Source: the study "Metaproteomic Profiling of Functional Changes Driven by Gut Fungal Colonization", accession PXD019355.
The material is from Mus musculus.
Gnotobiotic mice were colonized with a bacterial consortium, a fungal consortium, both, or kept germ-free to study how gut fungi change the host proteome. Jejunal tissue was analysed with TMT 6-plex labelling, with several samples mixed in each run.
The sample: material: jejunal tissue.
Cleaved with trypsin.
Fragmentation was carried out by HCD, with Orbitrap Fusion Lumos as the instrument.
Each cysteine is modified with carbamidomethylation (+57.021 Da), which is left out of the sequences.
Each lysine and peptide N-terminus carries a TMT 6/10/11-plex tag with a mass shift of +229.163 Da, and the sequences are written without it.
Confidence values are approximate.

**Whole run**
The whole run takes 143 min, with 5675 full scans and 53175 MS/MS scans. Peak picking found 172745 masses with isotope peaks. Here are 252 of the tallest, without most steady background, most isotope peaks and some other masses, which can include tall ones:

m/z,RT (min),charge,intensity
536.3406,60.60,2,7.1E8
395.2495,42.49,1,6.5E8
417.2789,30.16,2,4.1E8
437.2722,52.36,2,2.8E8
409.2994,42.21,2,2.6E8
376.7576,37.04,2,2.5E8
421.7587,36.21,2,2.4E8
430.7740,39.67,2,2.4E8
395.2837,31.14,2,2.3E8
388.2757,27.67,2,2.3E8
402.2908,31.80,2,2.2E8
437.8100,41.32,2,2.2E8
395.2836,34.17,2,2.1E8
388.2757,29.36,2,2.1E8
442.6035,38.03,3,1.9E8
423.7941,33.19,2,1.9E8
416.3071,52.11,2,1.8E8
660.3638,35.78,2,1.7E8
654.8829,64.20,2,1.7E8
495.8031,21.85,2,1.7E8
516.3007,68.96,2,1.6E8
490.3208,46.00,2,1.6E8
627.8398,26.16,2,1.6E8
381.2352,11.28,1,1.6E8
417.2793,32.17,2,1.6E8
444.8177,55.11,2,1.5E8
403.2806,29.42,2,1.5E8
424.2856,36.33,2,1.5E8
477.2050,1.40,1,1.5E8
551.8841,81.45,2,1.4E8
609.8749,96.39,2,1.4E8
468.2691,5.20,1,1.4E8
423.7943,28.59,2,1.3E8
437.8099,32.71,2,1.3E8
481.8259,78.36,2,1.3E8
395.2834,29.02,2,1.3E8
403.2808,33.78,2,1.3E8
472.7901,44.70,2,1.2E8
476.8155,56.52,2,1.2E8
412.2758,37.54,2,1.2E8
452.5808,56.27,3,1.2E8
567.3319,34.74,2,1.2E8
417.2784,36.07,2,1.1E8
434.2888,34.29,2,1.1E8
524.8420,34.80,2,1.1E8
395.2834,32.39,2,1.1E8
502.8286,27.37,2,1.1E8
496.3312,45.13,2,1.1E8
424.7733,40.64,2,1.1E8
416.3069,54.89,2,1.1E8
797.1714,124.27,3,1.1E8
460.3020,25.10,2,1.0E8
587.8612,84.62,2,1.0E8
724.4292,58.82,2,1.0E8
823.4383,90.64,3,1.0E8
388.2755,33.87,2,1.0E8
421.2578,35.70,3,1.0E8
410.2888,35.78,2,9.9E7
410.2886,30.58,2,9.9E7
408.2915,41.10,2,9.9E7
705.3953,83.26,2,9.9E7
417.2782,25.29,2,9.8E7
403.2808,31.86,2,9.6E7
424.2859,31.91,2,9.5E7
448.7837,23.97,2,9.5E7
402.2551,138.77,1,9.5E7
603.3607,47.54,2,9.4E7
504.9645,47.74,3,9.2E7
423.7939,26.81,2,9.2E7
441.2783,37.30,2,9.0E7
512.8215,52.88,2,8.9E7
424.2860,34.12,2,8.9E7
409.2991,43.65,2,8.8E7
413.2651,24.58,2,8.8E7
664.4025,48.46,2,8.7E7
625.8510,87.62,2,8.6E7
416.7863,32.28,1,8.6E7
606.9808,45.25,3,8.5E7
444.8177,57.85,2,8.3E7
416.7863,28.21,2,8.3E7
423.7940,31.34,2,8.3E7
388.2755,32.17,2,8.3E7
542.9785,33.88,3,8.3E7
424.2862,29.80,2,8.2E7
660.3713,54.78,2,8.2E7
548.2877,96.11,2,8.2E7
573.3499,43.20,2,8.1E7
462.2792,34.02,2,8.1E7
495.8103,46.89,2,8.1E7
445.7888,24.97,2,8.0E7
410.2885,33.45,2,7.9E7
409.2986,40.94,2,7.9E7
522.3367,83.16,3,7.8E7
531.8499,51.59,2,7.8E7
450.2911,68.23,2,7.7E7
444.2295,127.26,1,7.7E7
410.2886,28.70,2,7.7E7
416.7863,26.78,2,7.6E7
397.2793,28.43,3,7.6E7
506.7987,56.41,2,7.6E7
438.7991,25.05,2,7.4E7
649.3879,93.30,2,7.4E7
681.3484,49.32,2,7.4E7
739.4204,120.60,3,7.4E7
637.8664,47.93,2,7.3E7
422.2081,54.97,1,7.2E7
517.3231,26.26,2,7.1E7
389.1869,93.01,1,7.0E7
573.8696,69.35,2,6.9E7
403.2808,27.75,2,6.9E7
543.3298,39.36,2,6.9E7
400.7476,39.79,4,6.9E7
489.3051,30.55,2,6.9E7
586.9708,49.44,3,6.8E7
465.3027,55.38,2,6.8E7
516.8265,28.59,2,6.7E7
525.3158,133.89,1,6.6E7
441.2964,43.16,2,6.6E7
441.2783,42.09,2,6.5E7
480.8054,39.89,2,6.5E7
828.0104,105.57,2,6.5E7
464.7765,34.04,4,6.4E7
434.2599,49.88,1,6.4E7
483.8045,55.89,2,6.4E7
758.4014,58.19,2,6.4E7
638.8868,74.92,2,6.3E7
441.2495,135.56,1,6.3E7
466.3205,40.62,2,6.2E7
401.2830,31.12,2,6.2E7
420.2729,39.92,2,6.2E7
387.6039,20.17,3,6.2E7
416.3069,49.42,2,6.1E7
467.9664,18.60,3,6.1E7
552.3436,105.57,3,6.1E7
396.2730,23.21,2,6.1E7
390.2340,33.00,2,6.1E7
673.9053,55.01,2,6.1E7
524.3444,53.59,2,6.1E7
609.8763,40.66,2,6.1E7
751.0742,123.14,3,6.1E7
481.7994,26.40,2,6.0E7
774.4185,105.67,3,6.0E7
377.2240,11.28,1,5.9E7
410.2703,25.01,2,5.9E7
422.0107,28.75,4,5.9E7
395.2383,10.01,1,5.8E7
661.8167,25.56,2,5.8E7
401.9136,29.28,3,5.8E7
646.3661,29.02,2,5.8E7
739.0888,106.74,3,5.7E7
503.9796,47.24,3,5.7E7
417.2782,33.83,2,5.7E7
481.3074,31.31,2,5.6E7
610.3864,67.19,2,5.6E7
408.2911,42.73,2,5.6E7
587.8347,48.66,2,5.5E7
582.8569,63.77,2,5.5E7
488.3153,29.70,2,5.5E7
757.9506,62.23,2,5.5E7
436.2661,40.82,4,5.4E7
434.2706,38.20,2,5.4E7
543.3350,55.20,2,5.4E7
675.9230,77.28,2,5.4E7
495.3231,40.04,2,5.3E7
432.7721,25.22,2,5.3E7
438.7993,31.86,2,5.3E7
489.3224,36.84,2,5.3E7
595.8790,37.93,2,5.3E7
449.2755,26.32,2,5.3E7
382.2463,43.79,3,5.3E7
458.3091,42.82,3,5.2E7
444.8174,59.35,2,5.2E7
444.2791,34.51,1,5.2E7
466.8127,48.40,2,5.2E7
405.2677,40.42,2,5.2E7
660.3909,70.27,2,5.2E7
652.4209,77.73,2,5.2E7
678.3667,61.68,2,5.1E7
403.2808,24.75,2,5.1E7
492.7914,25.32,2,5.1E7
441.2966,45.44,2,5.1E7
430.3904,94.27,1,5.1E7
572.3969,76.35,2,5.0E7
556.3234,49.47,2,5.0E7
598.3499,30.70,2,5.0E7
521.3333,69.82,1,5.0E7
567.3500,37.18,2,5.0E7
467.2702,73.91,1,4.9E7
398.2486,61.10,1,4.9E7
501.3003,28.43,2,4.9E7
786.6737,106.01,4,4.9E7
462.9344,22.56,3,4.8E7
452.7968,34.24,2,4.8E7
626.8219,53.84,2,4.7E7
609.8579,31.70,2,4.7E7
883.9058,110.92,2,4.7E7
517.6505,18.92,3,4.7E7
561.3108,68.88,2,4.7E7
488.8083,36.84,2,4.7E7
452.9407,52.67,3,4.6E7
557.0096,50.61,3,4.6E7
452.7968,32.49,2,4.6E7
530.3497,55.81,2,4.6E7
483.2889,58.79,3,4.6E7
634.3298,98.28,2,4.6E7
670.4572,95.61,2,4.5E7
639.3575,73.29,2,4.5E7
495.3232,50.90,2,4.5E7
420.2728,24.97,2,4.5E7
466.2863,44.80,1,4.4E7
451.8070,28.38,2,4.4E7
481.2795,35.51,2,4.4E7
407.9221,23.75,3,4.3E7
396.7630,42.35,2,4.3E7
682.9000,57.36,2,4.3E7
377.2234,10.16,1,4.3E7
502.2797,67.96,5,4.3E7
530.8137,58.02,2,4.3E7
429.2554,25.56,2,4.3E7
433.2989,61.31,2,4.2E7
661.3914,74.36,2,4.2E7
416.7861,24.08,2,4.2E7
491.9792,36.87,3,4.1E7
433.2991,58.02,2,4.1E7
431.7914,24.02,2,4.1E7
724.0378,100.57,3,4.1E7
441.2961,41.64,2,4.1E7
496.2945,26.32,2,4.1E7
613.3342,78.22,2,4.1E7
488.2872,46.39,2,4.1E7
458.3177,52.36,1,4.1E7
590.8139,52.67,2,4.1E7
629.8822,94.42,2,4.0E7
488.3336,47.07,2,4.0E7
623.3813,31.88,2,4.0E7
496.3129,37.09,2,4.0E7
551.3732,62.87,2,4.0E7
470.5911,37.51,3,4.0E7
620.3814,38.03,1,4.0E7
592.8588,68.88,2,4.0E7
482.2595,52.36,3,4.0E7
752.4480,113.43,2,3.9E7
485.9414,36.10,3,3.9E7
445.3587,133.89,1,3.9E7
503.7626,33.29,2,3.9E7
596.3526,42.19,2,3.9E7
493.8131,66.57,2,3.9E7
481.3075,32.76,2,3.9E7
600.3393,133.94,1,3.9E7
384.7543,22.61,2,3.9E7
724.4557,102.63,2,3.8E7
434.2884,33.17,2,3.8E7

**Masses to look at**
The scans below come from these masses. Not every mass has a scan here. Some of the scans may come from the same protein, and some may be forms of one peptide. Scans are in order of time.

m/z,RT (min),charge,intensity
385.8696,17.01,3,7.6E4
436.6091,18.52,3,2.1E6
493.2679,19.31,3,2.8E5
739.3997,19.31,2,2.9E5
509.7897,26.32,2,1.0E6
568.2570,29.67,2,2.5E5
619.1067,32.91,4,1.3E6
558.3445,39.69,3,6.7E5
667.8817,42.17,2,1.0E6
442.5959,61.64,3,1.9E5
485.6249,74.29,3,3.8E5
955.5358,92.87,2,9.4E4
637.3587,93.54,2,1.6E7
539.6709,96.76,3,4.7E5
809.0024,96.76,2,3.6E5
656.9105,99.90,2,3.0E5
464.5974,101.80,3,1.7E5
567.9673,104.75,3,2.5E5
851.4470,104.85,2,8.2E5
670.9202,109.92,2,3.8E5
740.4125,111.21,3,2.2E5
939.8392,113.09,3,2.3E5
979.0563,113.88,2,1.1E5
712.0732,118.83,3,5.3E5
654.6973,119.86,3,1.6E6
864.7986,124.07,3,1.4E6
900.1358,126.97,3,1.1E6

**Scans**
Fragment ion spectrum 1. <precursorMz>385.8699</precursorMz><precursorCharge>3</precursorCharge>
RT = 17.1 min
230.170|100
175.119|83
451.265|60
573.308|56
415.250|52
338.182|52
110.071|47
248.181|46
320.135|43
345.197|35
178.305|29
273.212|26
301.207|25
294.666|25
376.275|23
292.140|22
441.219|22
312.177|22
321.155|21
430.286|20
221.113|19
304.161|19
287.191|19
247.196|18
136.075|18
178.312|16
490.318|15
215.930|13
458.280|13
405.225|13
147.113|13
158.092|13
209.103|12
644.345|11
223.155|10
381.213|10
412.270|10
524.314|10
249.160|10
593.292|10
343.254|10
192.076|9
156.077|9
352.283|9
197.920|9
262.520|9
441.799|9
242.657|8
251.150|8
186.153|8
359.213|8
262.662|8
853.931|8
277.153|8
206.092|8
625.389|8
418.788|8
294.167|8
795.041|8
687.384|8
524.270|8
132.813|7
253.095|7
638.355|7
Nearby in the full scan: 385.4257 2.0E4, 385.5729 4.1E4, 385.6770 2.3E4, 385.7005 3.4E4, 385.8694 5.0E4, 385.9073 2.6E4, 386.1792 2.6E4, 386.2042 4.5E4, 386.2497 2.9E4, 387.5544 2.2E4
Explained peaks: {"175.119": "y1", "304.161": "y2", "441.219": "y3", "221.113": "y3^2", "345.197": "b1", "458.280": "b2", "573.308": "b3", "644.345": "b4", "158.092": "y1-NH3", "430.286": "a2", "110.071": "imm. H", "230.170": "intact tag"}
What it could be: {"DLDAAHER": "probable, 85%"}
Source protein: Synemin (Synm, Q70IV5)

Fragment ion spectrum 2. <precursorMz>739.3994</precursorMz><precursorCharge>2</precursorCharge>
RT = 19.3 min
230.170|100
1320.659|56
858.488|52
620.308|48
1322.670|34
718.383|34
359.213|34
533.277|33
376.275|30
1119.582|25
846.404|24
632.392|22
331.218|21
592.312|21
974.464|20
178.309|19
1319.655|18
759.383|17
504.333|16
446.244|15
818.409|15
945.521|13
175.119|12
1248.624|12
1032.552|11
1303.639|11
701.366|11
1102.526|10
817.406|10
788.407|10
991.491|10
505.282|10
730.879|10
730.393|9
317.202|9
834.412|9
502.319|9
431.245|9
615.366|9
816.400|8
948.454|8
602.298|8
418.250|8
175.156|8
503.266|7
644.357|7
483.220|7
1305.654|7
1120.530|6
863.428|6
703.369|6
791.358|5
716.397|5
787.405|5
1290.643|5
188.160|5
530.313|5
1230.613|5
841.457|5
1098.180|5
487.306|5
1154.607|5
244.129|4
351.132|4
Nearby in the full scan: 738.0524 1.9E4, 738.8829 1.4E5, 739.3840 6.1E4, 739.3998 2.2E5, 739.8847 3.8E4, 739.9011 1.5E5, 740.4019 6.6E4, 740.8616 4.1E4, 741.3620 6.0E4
Explained peaks: {"376.275": "y1", "504.333": "y2", "632.392": "y3", "858.488": "y5", "945.521": "y6", "1032.552": "y7", "1119.582": "y8", "359.213": "b1", "446.244": "b2", "533.277": "b3", "620.308": "b4", "846.404": "b6", "974.464": "b7", "1102.526": "b8", "487.306": "y2-NH3", "615.366": "y3-NH3", "841.457": "y5-NH3", "602.298": "b4-H2O", "331.218": "a1", "418.250": "a2", "505.282": "a3", "592.312": "a4", "818.409": "a6", "730.393": "precursor-H2O^2", "730.879": "precursor-NH3^2", "483.220": "PEQQ internal", "230.170": "intact tag"}
What it could be: {"ESSSPEQQK": "secure, 99%"}
Source protein: [F-actin]-monooxygenase MICAL1 (Mical1, Q8VDP3)

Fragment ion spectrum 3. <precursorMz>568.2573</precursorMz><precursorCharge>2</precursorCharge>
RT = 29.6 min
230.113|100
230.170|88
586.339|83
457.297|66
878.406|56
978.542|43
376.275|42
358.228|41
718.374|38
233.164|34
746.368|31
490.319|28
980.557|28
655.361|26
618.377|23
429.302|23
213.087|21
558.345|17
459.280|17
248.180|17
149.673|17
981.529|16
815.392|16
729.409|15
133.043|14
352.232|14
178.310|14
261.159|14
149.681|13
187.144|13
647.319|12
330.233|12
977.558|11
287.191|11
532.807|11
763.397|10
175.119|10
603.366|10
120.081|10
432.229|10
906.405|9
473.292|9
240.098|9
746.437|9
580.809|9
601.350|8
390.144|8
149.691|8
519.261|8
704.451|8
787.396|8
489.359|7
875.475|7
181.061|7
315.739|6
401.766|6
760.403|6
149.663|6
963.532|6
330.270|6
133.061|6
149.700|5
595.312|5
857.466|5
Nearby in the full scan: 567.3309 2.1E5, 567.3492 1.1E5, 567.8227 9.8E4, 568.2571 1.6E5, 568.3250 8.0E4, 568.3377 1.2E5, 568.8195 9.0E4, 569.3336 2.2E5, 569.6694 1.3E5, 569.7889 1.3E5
Explained peaks: {"133.061": "y1", "230.113": "y2", "390.144": "y3", "287.191": "b1", "358.228": "b2", "457.297": "b3", "586.339": "b4", "746.368": "b5", "906.405": "b6", "213.087": "y2-NH3", "330.233": "a2", "429.302": "a3", "558.345": "a4", "718.374": "a5", "878.406": "a6", "133.043": "imm. C(cam)", "230.170": "intact tag"}
What it could be: {"GAVECCPN": "secure, 99%"}
Source protein: DnaJ homolog subfamily A member 1 (Dnaja1, P63037)

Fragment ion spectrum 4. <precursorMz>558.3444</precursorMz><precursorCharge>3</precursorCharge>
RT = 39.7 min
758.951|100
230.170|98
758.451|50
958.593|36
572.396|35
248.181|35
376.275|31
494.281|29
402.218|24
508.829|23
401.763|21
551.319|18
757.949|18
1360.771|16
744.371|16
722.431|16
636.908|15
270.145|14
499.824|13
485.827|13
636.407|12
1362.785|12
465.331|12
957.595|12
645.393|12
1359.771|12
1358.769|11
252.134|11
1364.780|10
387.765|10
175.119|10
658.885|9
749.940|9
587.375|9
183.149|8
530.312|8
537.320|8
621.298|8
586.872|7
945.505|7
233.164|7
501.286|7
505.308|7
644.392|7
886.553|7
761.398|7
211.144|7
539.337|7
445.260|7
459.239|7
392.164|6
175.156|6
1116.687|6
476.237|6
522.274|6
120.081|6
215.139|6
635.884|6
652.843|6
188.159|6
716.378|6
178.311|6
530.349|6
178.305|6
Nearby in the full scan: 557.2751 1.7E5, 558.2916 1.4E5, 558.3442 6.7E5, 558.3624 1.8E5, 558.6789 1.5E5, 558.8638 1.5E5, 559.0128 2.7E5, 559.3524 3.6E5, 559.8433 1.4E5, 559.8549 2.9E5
Explained peaks: {"376.275": "y1", "572.396": "y3", "465.331": "y4^2", "586.872": "y7^2", "636.407": "y8^2", "402.218": "b2", "501.286": "b3", "744.371": "b6", "551.319": "b7^2", "716.378": "a6", "230.170": "intact tag", "587.375": "y7^2 isotope", "636.908": "y8^2 isotope"}
What it could be: {"GDVGGEKPVK": "secure, 98%"}
Source protein: Synemin (Synm, Q70IV5)

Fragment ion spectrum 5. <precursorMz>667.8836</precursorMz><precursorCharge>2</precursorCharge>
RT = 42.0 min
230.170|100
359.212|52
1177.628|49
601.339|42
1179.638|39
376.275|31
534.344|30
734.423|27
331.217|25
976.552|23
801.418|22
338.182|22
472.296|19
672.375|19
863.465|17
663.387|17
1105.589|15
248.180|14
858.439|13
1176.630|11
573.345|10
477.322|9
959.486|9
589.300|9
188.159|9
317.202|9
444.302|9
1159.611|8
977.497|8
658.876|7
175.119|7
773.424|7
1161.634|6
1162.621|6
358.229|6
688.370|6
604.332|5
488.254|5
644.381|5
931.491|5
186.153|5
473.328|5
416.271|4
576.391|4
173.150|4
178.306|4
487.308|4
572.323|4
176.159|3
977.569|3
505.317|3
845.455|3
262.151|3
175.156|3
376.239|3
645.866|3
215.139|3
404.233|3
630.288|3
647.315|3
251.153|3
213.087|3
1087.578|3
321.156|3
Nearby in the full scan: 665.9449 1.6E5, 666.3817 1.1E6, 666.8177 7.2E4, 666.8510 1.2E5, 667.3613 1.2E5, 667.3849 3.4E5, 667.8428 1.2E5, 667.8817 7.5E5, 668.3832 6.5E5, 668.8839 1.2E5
Explained peaks: {"376.275": "y1", "477.322": "y2", "534.344": "y3", "663.387": "y4", "734.423": "y5", "863.465": "y6", "976.552": "y7", "359.212": "b1", "472.296": "b2", "601.339": "b3", "672.375": "b4", "801.418": "b5", "858.439": "b6", "959.486": "b7", "845.455": "y6-H2O", "331.217": "a1", "444.302": "a2", "573.345": "a3", "644.381": "a4", "773.424": "a5", "931.491": "a7", "658.876": "precursor-H2O^2", "230.170": "intact tag"}
What it could be: {"ELEAEGTK": "secure, 99%"}
Source protein: [F-actin]-monooxygenase MICAL1 (Mical1, Q8VDP3)

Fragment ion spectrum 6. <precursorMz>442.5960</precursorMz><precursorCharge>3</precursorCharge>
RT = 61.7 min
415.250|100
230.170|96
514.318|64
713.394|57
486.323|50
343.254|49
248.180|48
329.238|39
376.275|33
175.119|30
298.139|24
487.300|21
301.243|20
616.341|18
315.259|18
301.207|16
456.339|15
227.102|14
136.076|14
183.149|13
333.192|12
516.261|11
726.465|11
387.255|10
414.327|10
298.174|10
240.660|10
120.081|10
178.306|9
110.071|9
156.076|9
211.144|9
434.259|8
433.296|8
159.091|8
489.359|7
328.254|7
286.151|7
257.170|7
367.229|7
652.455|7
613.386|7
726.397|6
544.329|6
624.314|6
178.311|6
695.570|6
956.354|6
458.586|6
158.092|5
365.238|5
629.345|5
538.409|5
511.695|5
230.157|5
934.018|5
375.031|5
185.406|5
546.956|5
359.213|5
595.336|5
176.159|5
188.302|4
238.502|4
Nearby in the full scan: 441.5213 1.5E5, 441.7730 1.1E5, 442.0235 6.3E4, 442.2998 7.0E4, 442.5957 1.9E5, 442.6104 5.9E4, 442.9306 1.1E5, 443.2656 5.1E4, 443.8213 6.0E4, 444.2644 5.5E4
Explained peaks: {"175.119": "y1", "487.300": "y4", "616.341": "y5", "713.394": "y6", "301.207": "b1", "415.250": "b2", "514.318": "b3", "613.386": "b4", "158.092": "y1-NH3", "286.151": "y2-NH3", "387.255": "a2", "486.323": "a3", "298.139": "PEA internal", "230.170": "intact tag"}
What it could be: {"ANVVPEALQR": "secure, 99%"}
Source protein: [F-actin]-monooxygenase MICAL1 (Mical1, Q8VDP3)

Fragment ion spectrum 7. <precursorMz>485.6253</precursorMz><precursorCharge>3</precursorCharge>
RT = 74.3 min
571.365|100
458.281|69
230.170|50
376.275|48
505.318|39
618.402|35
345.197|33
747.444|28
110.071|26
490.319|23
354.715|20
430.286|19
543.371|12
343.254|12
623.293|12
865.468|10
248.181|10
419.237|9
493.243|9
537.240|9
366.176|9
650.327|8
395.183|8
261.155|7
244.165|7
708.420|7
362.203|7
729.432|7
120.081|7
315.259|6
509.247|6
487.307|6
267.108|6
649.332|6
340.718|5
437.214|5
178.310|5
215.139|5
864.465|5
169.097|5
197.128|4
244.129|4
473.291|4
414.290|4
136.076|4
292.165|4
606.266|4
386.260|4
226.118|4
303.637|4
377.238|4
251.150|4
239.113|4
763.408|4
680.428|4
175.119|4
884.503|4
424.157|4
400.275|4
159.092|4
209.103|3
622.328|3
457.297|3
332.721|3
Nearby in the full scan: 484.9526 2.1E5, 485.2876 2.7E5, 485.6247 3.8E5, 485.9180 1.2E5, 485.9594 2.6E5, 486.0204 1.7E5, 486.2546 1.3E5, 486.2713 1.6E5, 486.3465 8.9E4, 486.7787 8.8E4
Explained peaks: {"376.275": "y1", "505.318": "y2", "618.402": "y3", "747.444": "y4", "884.503": "y5", "345.197": "b1", "458.281": "b2", "571.365": "b3", "708.420": "b4", "354.715": "b4^2", "419.237": "b5^2", "487.307": "y2-H2O", "729.432": "y4-H2O", "430.286": "a2", "543.371": "a3", "680.428": "a4", "239.113": "HE-CO internal", "251.150": "IH internal", "267.108": "HE internal", "110.071": "imm. H", "230.170": "intact tag"}
What it could be: {"DIIHELEK": "secure, 99%"}
Source protein: BAR/IMD domain-containing adapter protein 2-like 1 (Baiap2l1, Q9DBJ3)

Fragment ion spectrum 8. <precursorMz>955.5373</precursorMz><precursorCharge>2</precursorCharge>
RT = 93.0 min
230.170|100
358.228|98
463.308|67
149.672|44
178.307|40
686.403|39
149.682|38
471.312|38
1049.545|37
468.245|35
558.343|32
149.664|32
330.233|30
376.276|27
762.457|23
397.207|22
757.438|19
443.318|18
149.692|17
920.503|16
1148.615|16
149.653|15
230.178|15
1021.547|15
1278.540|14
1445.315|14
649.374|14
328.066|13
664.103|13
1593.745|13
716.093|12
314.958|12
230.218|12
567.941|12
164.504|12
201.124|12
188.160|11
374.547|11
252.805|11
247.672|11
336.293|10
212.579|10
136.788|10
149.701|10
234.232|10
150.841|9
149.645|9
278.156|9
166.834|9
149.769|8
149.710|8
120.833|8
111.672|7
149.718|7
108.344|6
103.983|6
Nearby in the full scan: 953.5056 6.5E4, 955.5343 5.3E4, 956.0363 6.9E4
Explained peaks: {"376.276": "y1", "463.308": "y2", "649.374": "y4", "762.457": "y5", "358.228": "b1", "471.312": "b2", "558.343": "b3", "686.403": "b4", "757.438": "b5", "920.503": "b6", "1049.545": "b7", "1148.615": "b8", "330.233": "a1", "443.318": "a2", "1021.547": "a7", "201.124": "IS internal", "230.170": "intact tag"}
What it could be: {"QISQAYEVLADSK": "secure, 99%"}
Source protein: DnaJ homolog subfamily A member 1 (Dnaja1, P63037)

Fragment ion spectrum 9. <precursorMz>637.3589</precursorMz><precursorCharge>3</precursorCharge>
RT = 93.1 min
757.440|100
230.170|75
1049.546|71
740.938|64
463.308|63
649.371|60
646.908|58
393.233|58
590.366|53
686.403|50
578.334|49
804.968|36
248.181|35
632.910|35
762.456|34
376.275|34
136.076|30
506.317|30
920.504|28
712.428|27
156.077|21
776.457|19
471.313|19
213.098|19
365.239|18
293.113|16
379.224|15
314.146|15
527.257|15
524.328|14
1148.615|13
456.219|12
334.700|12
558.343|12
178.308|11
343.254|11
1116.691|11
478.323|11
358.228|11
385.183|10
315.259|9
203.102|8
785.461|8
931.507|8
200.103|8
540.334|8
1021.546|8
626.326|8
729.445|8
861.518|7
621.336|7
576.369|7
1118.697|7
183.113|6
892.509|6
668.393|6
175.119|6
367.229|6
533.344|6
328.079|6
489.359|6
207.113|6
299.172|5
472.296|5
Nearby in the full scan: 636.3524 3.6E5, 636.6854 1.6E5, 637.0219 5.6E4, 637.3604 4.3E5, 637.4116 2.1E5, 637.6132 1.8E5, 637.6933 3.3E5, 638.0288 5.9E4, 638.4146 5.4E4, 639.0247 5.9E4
The same neutral mass as scan 8, at another charge and at about the same time. The peaks in common include scan 8's b5, b6, b7, b8, y1, y2, y4 and y5.
Explained peaks: {"376.275": "y1", "463.308": "y2", "578.334": "y3", "649.371": "y4", "762.456": "y5", "861.518": "y6", "358.228": "b1", "471.313": "b2", "558.343": "b3", "686.403": "b4", "757.440": "b5", "920.504": "b6", "1049.546": "b7", "1148.615": "b8", "540.334": "b3-H2O", "668.393": "b4-H2O", "729.445": "a5", "892.509": "a6", "1021.546": "a7", "200.103": "QA internal", "293.113": "YE internal", "136.076": "imm. Y", "230.170": "intact tag"}
What it could be: {"QISQAYEVLADSK": "secure, 99%"}
Source protein: DnaJ homolog subfamily A member 1 (Dnaja1, P63037)

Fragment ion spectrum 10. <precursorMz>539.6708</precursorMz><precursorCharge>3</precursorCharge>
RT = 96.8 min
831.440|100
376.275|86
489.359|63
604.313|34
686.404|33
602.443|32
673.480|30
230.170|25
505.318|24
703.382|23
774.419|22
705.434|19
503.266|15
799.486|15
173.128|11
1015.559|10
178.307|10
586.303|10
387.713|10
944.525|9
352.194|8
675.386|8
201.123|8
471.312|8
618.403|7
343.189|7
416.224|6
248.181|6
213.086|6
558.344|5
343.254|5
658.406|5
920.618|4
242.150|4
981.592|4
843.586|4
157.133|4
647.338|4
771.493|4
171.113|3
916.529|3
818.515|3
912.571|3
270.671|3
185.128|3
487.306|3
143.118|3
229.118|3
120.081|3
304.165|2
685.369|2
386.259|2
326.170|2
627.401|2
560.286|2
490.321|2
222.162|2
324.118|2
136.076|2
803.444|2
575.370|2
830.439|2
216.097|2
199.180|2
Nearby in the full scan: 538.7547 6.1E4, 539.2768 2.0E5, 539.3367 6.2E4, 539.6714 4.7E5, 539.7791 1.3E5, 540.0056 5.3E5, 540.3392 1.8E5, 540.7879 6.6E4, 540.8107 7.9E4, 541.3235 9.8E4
Explained peaks: {"376.275": "y1", "489.359": "y2", "602.443": "y3", "673.480": "y4", "843.586": "y6", "503.266": "b3", "604.313": "b4", "703.382": "b5", "774.419": "b6", "831.440": "b7", "944.525": "b8", "1015.559": "b9", "586.303": "b4-H2O", "685.369": "b5-H2O", "675.386": "a5", "803.444": "a7", "916.529": "a8", "143.118": "VA-CO internal", "157.133": "IA-CO internal", "171.113": "VA internal", "173.128": "TV-CO internal", "185.128": "IA internal", "201.123": "TV internal", "242.150": "AGI internal", "230.170": "intact tag"}
What it could be: {"GTDTVAGIALIK": "secure, 99%"}
Source protein: Nicotinamide phosphoribosyltransferase (Nampt, Q99KQ4)

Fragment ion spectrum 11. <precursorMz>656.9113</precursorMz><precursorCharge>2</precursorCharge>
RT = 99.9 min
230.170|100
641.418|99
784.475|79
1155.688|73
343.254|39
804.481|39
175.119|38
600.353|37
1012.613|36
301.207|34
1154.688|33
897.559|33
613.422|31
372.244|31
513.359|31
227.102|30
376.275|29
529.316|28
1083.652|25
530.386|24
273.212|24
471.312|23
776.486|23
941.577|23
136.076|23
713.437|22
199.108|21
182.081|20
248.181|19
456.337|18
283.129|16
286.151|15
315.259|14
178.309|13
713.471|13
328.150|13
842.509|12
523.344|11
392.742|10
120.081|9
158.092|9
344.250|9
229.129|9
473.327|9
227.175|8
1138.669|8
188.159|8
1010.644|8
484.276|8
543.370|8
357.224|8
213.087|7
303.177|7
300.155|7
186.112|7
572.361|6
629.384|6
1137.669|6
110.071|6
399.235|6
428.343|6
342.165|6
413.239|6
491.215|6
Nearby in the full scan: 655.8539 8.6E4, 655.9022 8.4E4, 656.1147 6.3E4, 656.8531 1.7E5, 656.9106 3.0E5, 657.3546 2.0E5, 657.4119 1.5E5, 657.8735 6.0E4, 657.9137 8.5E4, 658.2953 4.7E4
Explained peaks: {"175.119": "y1", "303.177": "y3", "713.471": "y7", "842.509": "y8", "941.577": "y9", "1012.613": "y10", "301.207": "b1", "372.244": "b2", "471.312": "b3", "600.353": "b4", "713.437": "b5", "784.475": "b6", "897.559": "b7", "1010.644": "b8", "158.092": "y1-NH3", "229.129": "y2-NH3", "286.151": "y3-NH3", "399.235": "y4-NH3", "273.212": "a1", "344.250": "a2", "572.361": "a4", "300.155": "AVE internal", "413.239": "AVEL internal", "230.170": "intact tag"}
What it could be: {"AAVELALLGAR": "secure, 99%"}
Source protein: [F-actin]-monooxygenase MICAL1 (Mical1, Q8VDP3)

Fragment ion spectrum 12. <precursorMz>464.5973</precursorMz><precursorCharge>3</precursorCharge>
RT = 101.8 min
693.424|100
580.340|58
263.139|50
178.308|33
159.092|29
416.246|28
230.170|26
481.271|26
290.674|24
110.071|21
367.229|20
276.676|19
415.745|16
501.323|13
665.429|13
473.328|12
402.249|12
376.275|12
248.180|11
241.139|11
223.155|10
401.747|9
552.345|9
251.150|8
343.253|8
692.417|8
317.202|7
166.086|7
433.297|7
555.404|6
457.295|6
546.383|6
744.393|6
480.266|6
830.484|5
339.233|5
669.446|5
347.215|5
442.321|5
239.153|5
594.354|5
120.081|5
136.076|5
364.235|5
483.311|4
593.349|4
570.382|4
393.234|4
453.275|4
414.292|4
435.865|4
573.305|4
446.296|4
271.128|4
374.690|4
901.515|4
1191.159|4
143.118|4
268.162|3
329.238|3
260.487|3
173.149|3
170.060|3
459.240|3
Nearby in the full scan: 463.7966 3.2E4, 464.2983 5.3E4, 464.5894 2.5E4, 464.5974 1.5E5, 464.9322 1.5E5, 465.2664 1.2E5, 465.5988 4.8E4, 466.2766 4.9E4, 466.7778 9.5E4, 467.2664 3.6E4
Explained peaks: {"166.086": "y1", "263.139": "y2", "367.229": "b1", "481.271": "b2", "241.139": "b2^2", "580.340": "b3", "290.674": "b3^2", "693.424": "b4", "347.215": "b4^2", "830.484": "b5", "415.745": "b5^2", "339.233": "a1", "453.275": "a2", "552.345": "a3", "665.429": "a4", "223.155": "LH-CO internal", "251.150": "LH internal", "364.235": "LHL internal", "110.071": "imm. H", "120.081": "imm. F", "159.092": "imm. W", "230.170": "intact tag"}
What it could be: {"HNVLHLWPF": "secure, 99%"}
Source protein: [F-actin]-monooxygenase MICAL1 (Mical1, Q8VDP3)

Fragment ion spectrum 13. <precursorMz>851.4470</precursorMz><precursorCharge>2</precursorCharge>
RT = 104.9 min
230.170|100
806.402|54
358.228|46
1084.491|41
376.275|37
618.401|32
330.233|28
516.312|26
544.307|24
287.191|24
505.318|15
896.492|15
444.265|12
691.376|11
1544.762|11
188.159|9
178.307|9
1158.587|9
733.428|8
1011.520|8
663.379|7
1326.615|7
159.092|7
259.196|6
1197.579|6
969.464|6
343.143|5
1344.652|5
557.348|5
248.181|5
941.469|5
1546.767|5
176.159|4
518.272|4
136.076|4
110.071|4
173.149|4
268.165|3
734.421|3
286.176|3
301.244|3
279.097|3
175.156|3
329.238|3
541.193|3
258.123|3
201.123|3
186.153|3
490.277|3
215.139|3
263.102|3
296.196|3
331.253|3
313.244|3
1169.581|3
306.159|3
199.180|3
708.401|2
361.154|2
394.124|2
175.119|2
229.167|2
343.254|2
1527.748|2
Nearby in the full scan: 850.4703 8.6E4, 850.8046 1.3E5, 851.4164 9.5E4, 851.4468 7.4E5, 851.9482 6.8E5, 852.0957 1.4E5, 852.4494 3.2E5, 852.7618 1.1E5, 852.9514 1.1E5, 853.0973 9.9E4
Explained peaks: {"376.275": "y1", "505.318": "y2", "618.401": "y3", "733.428": "y4", "896.492": "y5", "1011.520": "y6", "1158.587": "y7", "287.191": "b1", "358.228": "b2", "544.307": "b3", "691.376": "b4", "806.402": "b5", "969.464": "b6", "1084.491": "b7", "1197.579": "b8", "1326.615": "b9", "259.196": "a1", "330.233": "a2", "516.312": "a3", "663.379": "a4", "941.469": "a6", "1169.581": "a8", "258.123": "AW internal", "263.102": "FD internal", "279.097": "DY internal", "394.124": "DYD internal", "541.193": "FDYD internal", "136.076": "imm. Y", "159.092": "imm. W", "230.170": "intact tag"}
What it could be: {"GAWFDYDLEK": "secure, 99%"}
Source protein: Trehalase (Treh, Q9JLT2)

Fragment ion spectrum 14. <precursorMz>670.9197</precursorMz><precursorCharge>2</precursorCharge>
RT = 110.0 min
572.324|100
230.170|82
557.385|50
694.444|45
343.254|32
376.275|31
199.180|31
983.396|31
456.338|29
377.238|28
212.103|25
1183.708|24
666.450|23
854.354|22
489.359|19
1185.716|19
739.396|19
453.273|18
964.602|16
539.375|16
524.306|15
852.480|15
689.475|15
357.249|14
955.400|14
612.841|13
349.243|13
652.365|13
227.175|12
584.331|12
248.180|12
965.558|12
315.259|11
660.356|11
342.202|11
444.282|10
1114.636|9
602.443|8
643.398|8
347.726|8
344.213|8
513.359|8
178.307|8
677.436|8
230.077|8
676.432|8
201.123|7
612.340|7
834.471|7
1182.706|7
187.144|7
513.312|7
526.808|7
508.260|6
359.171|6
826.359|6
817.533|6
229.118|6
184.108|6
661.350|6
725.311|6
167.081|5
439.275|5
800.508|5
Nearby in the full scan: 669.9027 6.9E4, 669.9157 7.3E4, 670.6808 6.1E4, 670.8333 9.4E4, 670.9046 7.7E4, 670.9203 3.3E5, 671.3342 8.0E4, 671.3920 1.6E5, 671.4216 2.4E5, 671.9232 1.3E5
Explained peaks: {"376.275": "y1", "489.359": "y2", "602.443": "y3", "689.475": "y4", "817.533": "y5", "964.602": "y6", "377.238": "b1", "524.306": "b2", "652.365": "b3", "739.396": "b4", "852.480": "b5", "965.558": "b6", "800.508": "y5-NH3", "834.471": "b5-H2O", "349.243": "a1", "230.170": "intact tag"}
What it could be: {"FFQSLLK": "secure, 99%"}
Source protein: [F-actin]-monooxygenase MICAL1 (Mical1, Q8VDP3)

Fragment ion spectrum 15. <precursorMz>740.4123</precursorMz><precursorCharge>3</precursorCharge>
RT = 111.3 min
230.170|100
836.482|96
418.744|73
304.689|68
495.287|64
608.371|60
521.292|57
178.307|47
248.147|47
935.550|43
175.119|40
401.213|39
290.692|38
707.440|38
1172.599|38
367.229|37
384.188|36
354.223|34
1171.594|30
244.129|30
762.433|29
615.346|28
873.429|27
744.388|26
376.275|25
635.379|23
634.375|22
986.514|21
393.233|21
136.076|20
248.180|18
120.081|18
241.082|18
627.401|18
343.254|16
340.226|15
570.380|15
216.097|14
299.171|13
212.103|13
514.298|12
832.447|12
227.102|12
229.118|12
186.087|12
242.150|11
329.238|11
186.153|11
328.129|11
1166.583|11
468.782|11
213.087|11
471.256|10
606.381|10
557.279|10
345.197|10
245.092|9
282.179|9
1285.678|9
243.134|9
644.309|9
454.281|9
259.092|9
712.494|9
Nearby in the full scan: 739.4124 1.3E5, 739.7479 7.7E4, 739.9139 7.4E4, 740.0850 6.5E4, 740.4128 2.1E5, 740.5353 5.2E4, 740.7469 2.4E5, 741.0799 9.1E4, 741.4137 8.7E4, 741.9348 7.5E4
Explained peaks: {"175.119": "y1", "401.213": "y3", "514.298": "y4", "615.346": "y5", "744.388": "y6", "873.429": "y7", "986.514": "y8", "1171.594": "y10", "367.229": "b1", "495.287": "b2", "248.147": "b2^2", "608.371": "b3", "304.689": "b3^2", "707.440": "b4", "354.223": "b4^2", "836.482": "b5", "418.744": "b5^2", "935.550": "b6", "384.188": "y3-NH3", "299.171": "y5-H2O^2", "186.087": "GQ internal", "227.102": "PE internal", "229.118": "VE internal", "241.082": "EE-H2O internal", "242.150": "QL internal", "243.134": "LE internal", "259.092": "EE internal", "230.170": "intact tag", "1172.599": "y10 isotope"}
What it could be: {"HQLVEVIGQLEETLPER": "secure, 99%"}
Source protein: Synemin (Synm, Q70IV5)

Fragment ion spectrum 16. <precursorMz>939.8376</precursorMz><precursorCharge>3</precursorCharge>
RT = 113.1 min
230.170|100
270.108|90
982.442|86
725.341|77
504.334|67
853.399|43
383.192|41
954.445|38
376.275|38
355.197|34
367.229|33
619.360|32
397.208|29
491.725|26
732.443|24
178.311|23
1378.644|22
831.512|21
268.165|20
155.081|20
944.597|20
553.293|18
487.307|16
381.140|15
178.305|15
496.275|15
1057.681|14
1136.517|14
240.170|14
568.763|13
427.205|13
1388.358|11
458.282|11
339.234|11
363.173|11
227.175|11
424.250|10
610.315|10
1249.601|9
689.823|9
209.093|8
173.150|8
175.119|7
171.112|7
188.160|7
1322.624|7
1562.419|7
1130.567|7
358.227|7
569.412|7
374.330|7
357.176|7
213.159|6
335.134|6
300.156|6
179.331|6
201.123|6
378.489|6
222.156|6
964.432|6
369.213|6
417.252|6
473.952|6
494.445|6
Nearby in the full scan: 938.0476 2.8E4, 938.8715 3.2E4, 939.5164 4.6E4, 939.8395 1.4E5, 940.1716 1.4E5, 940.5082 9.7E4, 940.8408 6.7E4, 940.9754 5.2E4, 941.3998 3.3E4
Explained peaks: {"376.275": "y1", "504.334": "y2", "619.360": "y3", "732.443": "y4", "831.512": "y5", "944.597": "y6", "1057.681": "y7", "367.229": "b1", "424.250": "b2", "553.293": "b3", "610.315": "b4", "725.341": "b5", "363.173": "b5^2", "853.399": "b6", "427.205": "b6^2", "982.442": "b7", "491.725": "b7^2", "1136.517": "b9", "568.763": "b9^2", "1249.601": "b10", "1378.644": "b11", "689.823": "b11^2", "487.307": "y2-NH3", "964.432": "b7-H2O", "339.234": "a1", "954.445": "a7", "155.081": "PG internal", "171.112": "GL internal", "213.159": "IV internal", "227.175": "II internal", "268.165": "PGL internal", "270.108": "PGD internal", "300.156": "GLE internal", "357.176": "LDQ internal", "383.192": "PGDI internal", "397.208": "EPGL internal", "496.275": "PGDII internal", "230.170": "intact tag"}
What it could be: {"HGEGDQEPGLEPGDIIIVLDQK": "secure, 99%"}
Source protein: DnaJ homolog subfamily A member 1 (Dnaja1, P63037)

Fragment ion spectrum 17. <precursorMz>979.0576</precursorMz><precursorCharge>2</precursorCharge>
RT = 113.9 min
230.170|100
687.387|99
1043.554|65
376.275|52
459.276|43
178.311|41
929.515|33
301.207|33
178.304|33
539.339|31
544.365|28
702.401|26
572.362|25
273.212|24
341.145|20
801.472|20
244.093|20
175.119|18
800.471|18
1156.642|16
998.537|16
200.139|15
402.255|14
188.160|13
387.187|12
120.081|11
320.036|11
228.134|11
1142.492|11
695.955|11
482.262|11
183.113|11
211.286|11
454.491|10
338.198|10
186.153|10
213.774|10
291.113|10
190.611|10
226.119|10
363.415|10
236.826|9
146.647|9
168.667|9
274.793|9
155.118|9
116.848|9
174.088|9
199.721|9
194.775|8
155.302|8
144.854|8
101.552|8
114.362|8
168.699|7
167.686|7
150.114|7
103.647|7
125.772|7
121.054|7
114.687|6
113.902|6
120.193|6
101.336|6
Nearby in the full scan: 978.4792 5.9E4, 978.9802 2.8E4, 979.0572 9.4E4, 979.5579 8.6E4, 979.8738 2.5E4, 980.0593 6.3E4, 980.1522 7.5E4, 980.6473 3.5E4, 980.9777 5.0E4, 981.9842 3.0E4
Explained peaks: {"376.275": "y1", "539.339": "y2", "702.401": "y3", "801.472": "y4", "301.207": "b1", "402.255": "b2", "459.276": "b3", "572.362": "b4", "687.387": "b5", "800.471": "b6", "929.515": "b7", "1043.554": "b8", "1156.642": "b9", "273.212": "a1", "544.365": "a4", "200.139": "NI-CO internal", "228.134": "NI internal", "244.093": "EN internal", "387.187": "TGID internal", "230.170": "intact tag"}
What it could be: {"ATGIDLENIVYYK": "secure, 99%"}
Source protein: [F-actin]-monooxygenase MICAL1 (Mical1, Q8VDP3) (or a close relative)

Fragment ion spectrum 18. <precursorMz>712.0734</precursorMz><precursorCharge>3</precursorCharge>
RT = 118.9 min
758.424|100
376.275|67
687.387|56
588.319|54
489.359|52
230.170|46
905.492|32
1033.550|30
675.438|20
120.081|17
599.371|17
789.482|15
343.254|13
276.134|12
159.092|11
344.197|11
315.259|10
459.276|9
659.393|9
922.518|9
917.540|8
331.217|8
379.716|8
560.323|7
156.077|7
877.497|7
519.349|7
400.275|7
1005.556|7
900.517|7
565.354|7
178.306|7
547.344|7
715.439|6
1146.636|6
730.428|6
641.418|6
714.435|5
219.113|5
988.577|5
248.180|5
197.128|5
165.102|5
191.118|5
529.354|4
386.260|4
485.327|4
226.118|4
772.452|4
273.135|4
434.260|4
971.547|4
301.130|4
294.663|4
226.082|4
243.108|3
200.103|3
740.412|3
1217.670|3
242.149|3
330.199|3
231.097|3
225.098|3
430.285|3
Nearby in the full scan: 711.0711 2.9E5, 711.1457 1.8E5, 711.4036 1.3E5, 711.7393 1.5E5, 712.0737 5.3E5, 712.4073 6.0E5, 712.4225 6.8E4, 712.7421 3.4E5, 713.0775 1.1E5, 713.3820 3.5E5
Explained peaks: {"376.275": "y1", "489.359": "y2", "675.438": "y3", "789.482": "y4", "917.540": "y5", "988.577": "y6", "331.217": "b1", "459.276": "b2", "588.319": "b3", "687.387": "b4", "758.424": "b5", "905.492": "b6", "1033.550": "b7", "1146.636": "b8", "1217.670": "b9", "772.452": "y4-NH3", "900.517": "y5-NH3", "971.547": "y6-NH3", "740.412": "b5-H2O", "560.323": "a3", "659.393": "a4", "730.428": "a5", "877.497": "a6", "1005.556": "a7", "191.118": "AF-CO internal", "200.103": "AQ internal", "219.113": "AF internal", "242.149": "QL internal", "243.108": "QN internal", "273.135": "NW-CO internal", "276.134": "FQ internal", "301.130": "NW internal", "120.081": "imm. F", "159.092": "imm. W", "230.170": "intact tag"}
What it could be: {"TQEVAFQLAQNWIK": "secure, 99%"}
Source protein: Trehalase (Treh, Q9JLT2)

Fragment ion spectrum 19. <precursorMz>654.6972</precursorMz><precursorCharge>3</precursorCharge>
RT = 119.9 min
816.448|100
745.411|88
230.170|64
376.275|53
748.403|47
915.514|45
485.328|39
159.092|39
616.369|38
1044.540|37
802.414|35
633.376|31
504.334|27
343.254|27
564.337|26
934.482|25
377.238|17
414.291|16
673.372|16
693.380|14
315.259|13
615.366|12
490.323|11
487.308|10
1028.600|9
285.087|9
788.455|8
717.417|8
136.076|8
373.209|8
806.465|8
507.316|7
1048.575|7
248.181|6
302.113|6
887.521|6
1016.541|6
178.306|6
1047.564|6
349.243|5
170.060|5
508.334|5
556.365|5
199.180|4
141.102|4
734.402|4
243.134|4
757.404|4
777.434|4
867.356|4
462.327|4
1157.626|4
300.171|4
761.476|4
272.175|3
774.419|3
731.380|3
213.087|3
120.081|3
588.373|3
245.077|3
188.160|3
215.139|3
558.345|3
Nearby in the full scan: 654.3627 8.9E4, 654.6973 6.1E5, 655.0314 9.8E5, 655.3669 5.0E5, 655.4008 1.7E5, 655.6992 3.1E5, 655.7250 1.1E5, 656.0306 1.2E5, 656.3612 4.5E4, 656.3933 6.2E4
Explained peaks: {"376.275": "y1", "504.334": "y2", "633.376": "y3", "748.403": "y4", "934.482": "y5", "1047.564": "y6", "343.254": "b1", "414.291": "b2", "485.328": "b3", "616.369": "b4", "745.411": "b5", "816.448": "b6", "915.514": "b7", "1028.600": "b8", "487.308": "y2-NH3", "615.366": "y3-H2O", "731.380": "y4-NH3", "315.259": "a1", "588.373": "a4", "717.417": "a5", "788.455": "a6", "887.521": "a7", "245.077": "DE internal", "272.175": "LW-CO internal", "300.171": "LW internal", "302.113": "WD internal", "159.092": "imm. W", "230.170": "intact tag", "1048.575": "y6 isotope"}
What it could be: {"LAAMEAVLWDEQK": "secure, 99%"}
Source protein: Trehalase (Treh, Q9JLT2)
Likely interfering peptide: TLNDELEIIEGMK, 3+, precursor 655.03. Ions: y2 507.316, b3 558.345, y3 564.337, b4 673.372, y4 693.380, b5 802.414, y5 806.465, b7 1044.540, b8 1157.626

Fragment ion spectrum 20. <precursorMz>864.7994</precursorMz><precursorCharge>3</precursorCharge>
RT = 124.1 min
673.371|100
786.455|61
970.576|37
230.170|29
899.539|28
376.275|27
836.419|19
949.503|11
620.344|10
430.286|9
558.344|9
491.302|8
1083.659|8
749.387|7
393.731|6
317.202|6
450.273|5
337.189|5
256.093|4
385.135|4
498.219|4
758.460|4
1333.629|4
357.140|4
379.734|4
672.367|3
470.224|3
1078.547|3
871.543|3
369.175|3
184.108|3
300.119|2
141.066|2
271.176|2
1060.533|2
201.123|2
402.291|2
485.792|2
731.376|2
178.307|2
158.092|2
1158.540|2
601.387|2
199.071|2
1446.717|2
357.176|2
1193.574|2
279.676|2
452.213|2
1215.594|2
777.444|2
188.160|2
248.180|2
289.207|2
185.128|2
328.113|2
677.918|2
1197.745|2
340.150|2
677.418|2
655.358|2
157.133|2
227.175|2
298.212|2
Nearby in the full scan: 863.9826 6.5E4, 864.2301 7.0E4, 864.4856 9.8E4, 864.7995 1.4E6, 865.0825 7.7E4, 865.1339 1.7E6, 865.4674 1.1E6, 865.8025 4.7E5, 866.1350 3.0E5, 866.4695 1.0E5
Explained peaks: {"673.371": "b4", "786.455": "b5", "949.503": "b6", "1078.547": "b7", "1193.574": "b8", "158.092": "y1-NH3", "655.358": "b4-H2O", "1060.533": "b7-H2O"}
What it could be: {"ESVQLYEDEVRELEQALRR with an M+1 precursor": "outside chance, 25%"}
Source protein: Synemin (Synm, Q70IV5), if the peptide is right

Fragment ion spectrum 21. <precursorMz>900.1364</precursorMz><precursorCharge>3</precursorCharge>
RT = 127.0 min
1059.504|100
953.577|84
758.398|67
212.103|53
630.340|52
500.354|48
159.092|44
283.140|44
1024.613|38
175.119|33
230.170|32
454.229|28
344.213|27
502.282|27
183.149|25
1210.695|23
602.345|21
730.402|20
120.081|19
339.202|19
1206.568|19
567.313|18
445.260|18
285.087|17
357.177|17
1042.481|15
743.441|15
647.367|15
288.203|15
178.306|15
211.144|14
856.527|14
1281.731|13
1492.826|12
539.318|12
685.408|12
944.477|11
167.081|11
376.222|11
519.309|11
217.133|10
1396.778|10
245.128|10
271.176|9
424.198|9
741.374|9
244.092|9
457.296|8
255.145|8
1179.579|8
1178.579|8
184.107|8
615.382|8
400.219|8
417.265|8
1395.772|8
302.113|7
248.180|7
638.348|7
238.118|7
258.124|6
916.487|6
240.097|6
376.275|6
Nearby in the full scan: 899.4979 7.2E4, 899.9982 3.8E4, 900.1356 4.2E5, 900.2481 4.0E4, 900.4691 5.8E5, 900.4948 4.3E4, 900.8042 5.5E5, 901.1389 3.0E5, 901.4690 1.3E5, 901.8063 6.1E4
Explained peaks: {"175.119": "y1", "288.203": "y2", "500.354": "y4", "615.382": "y5", "743.441": "y6", "856.527": "y7", "953.577": "y8", "1024.613": "y9", "1210.695": "y10", "1281.731": "y11", "1395.772": "y12", "1492.826": "y13", "344.213": "b1", "445.260": "b2", "502.282": "b3", "630.340": "b4", "758.398": "b5", "944.477": "b6", "1059.504": "b7", "1206.568": "b8", "271.176": "y2-NH3", "741.374": "b5-NH3", "1042.481": "b7-NH3", "417.265": "a2", "602.345": "a4", "730.402": "a5", "916.487": "a6", "1178.579": "a8", "183.149": "PL-CO internal", "184.107": "PN-CO internal", "211.144": "PL internal", "212.103": "PN internal", "217.133": "FP-CO internal", "244.092": "QD internal", "245.128": "FP internal", "258.124": "AW internal", "283.140": "PNA internal", "302.113": "WD internal", "339.202": "PLQ internal", "357.177": "LQD internal", "454.229": "PLQD internal", "567.313": "PLQDL internal", "120.081": "imm. F", "159.092": "imm. W", "230.170": "intact tag", "1179.579": "a8 isotope", "1396.778": "y12 isotope"}
What it could be: {"NTGQQWDFPNAWAPLQDLVIR": "secure, 99%"}
Source protein: Trehalase (Treh, Q9JLT2)

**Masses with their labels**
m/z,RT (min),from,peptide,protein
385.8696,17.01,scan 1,DLDAAHER,Synm
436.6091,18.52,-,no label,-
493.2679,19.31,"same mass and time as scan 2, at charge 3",ESSSPEQQK,Mical1
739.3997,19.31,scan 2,ESSSPEQQK,Mical1
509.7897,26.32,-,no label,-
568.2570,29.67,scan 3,GAVECCPN,Dnaja1
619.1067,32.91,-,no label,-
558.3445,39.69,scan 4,GDVGGEKPVK,Synm
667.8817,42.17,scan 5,ELEAEGTK,Mical1
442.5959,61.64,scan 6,ANVVPEALQR,Mical1
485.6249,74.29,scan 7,DIIHELEK,Baiap2l1
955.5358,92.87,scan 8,QISQAYEVLADSK,Dnaja1
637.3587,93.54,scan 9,QISQAYEVLADSK,Dnaja1
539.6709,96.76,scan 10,GTDTVAGIALIK,Nampt
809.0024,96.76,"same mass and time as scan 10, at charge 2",GTDTVAGIALIK,Nampt
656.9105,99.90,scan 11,AAVELALLGAR,Mical1
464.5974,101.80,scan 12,HNVLHLWPF,Mical1
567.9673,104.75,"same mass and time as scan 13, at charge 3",GAWFDYDLEK,Treh
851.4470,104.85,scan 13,GAWFDYDLEK,Treh
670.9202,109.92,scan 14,FFQSLLK,Mical1
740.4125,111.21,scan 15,HQLVEVIGQLEETLPER,Synm
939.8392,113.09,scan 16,HGEGDQEPGLEPGDIIIVLDQK,Dnaja1
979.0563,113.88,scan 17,ATGIDLENIVYYK,Mical1 (or a close relative)
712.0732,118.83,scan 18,TQEVAFQLAQNWIK,Treh
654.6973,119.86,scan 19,LAAMEAVLWDEQK,Treh
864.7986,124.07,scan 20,ESVQLYEDEVRELEQALRR with an M+1 precursor (only a guess),"Synm, if the peptide is right"
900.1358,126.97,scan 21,NTGQQWDFPNAWAPLQDLVIR,Treh

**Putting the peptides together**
- Scans 1, 4 and 15: 3 peptides of Synemin (Synm, Q70IV5). These scans cover residues 143-150, 881-890 and 947-963 of its 1561 residues. Scan 20 may belong here too.
- Scans 2, 5, 6, 11, 12, 14 and 17: 7 peptides of [F-actin]-monooxygenase MICAL1 (Mical1, Q8VDP3). These scans cover residues 99-109, 122-130, 269-288, 323-332, 931-938 and 946-954 of its 1048 residues. 1 of the peptides could also come from a close relative.
- Scans 3, 8, 9 and 16: 3 peptides of DnaJ homolog subfamily A member 1 (Dnaja1, P63037). These scans cover residues 47-59, 145-152 and 225-246 of its 397 residues.
- Scans 13, 18, 19 and 21: 4 peptides of Trehalase (Treh, Q9JLT2). These scans cover residues 381-403, 454-474 and 484-497 of its 576 residues.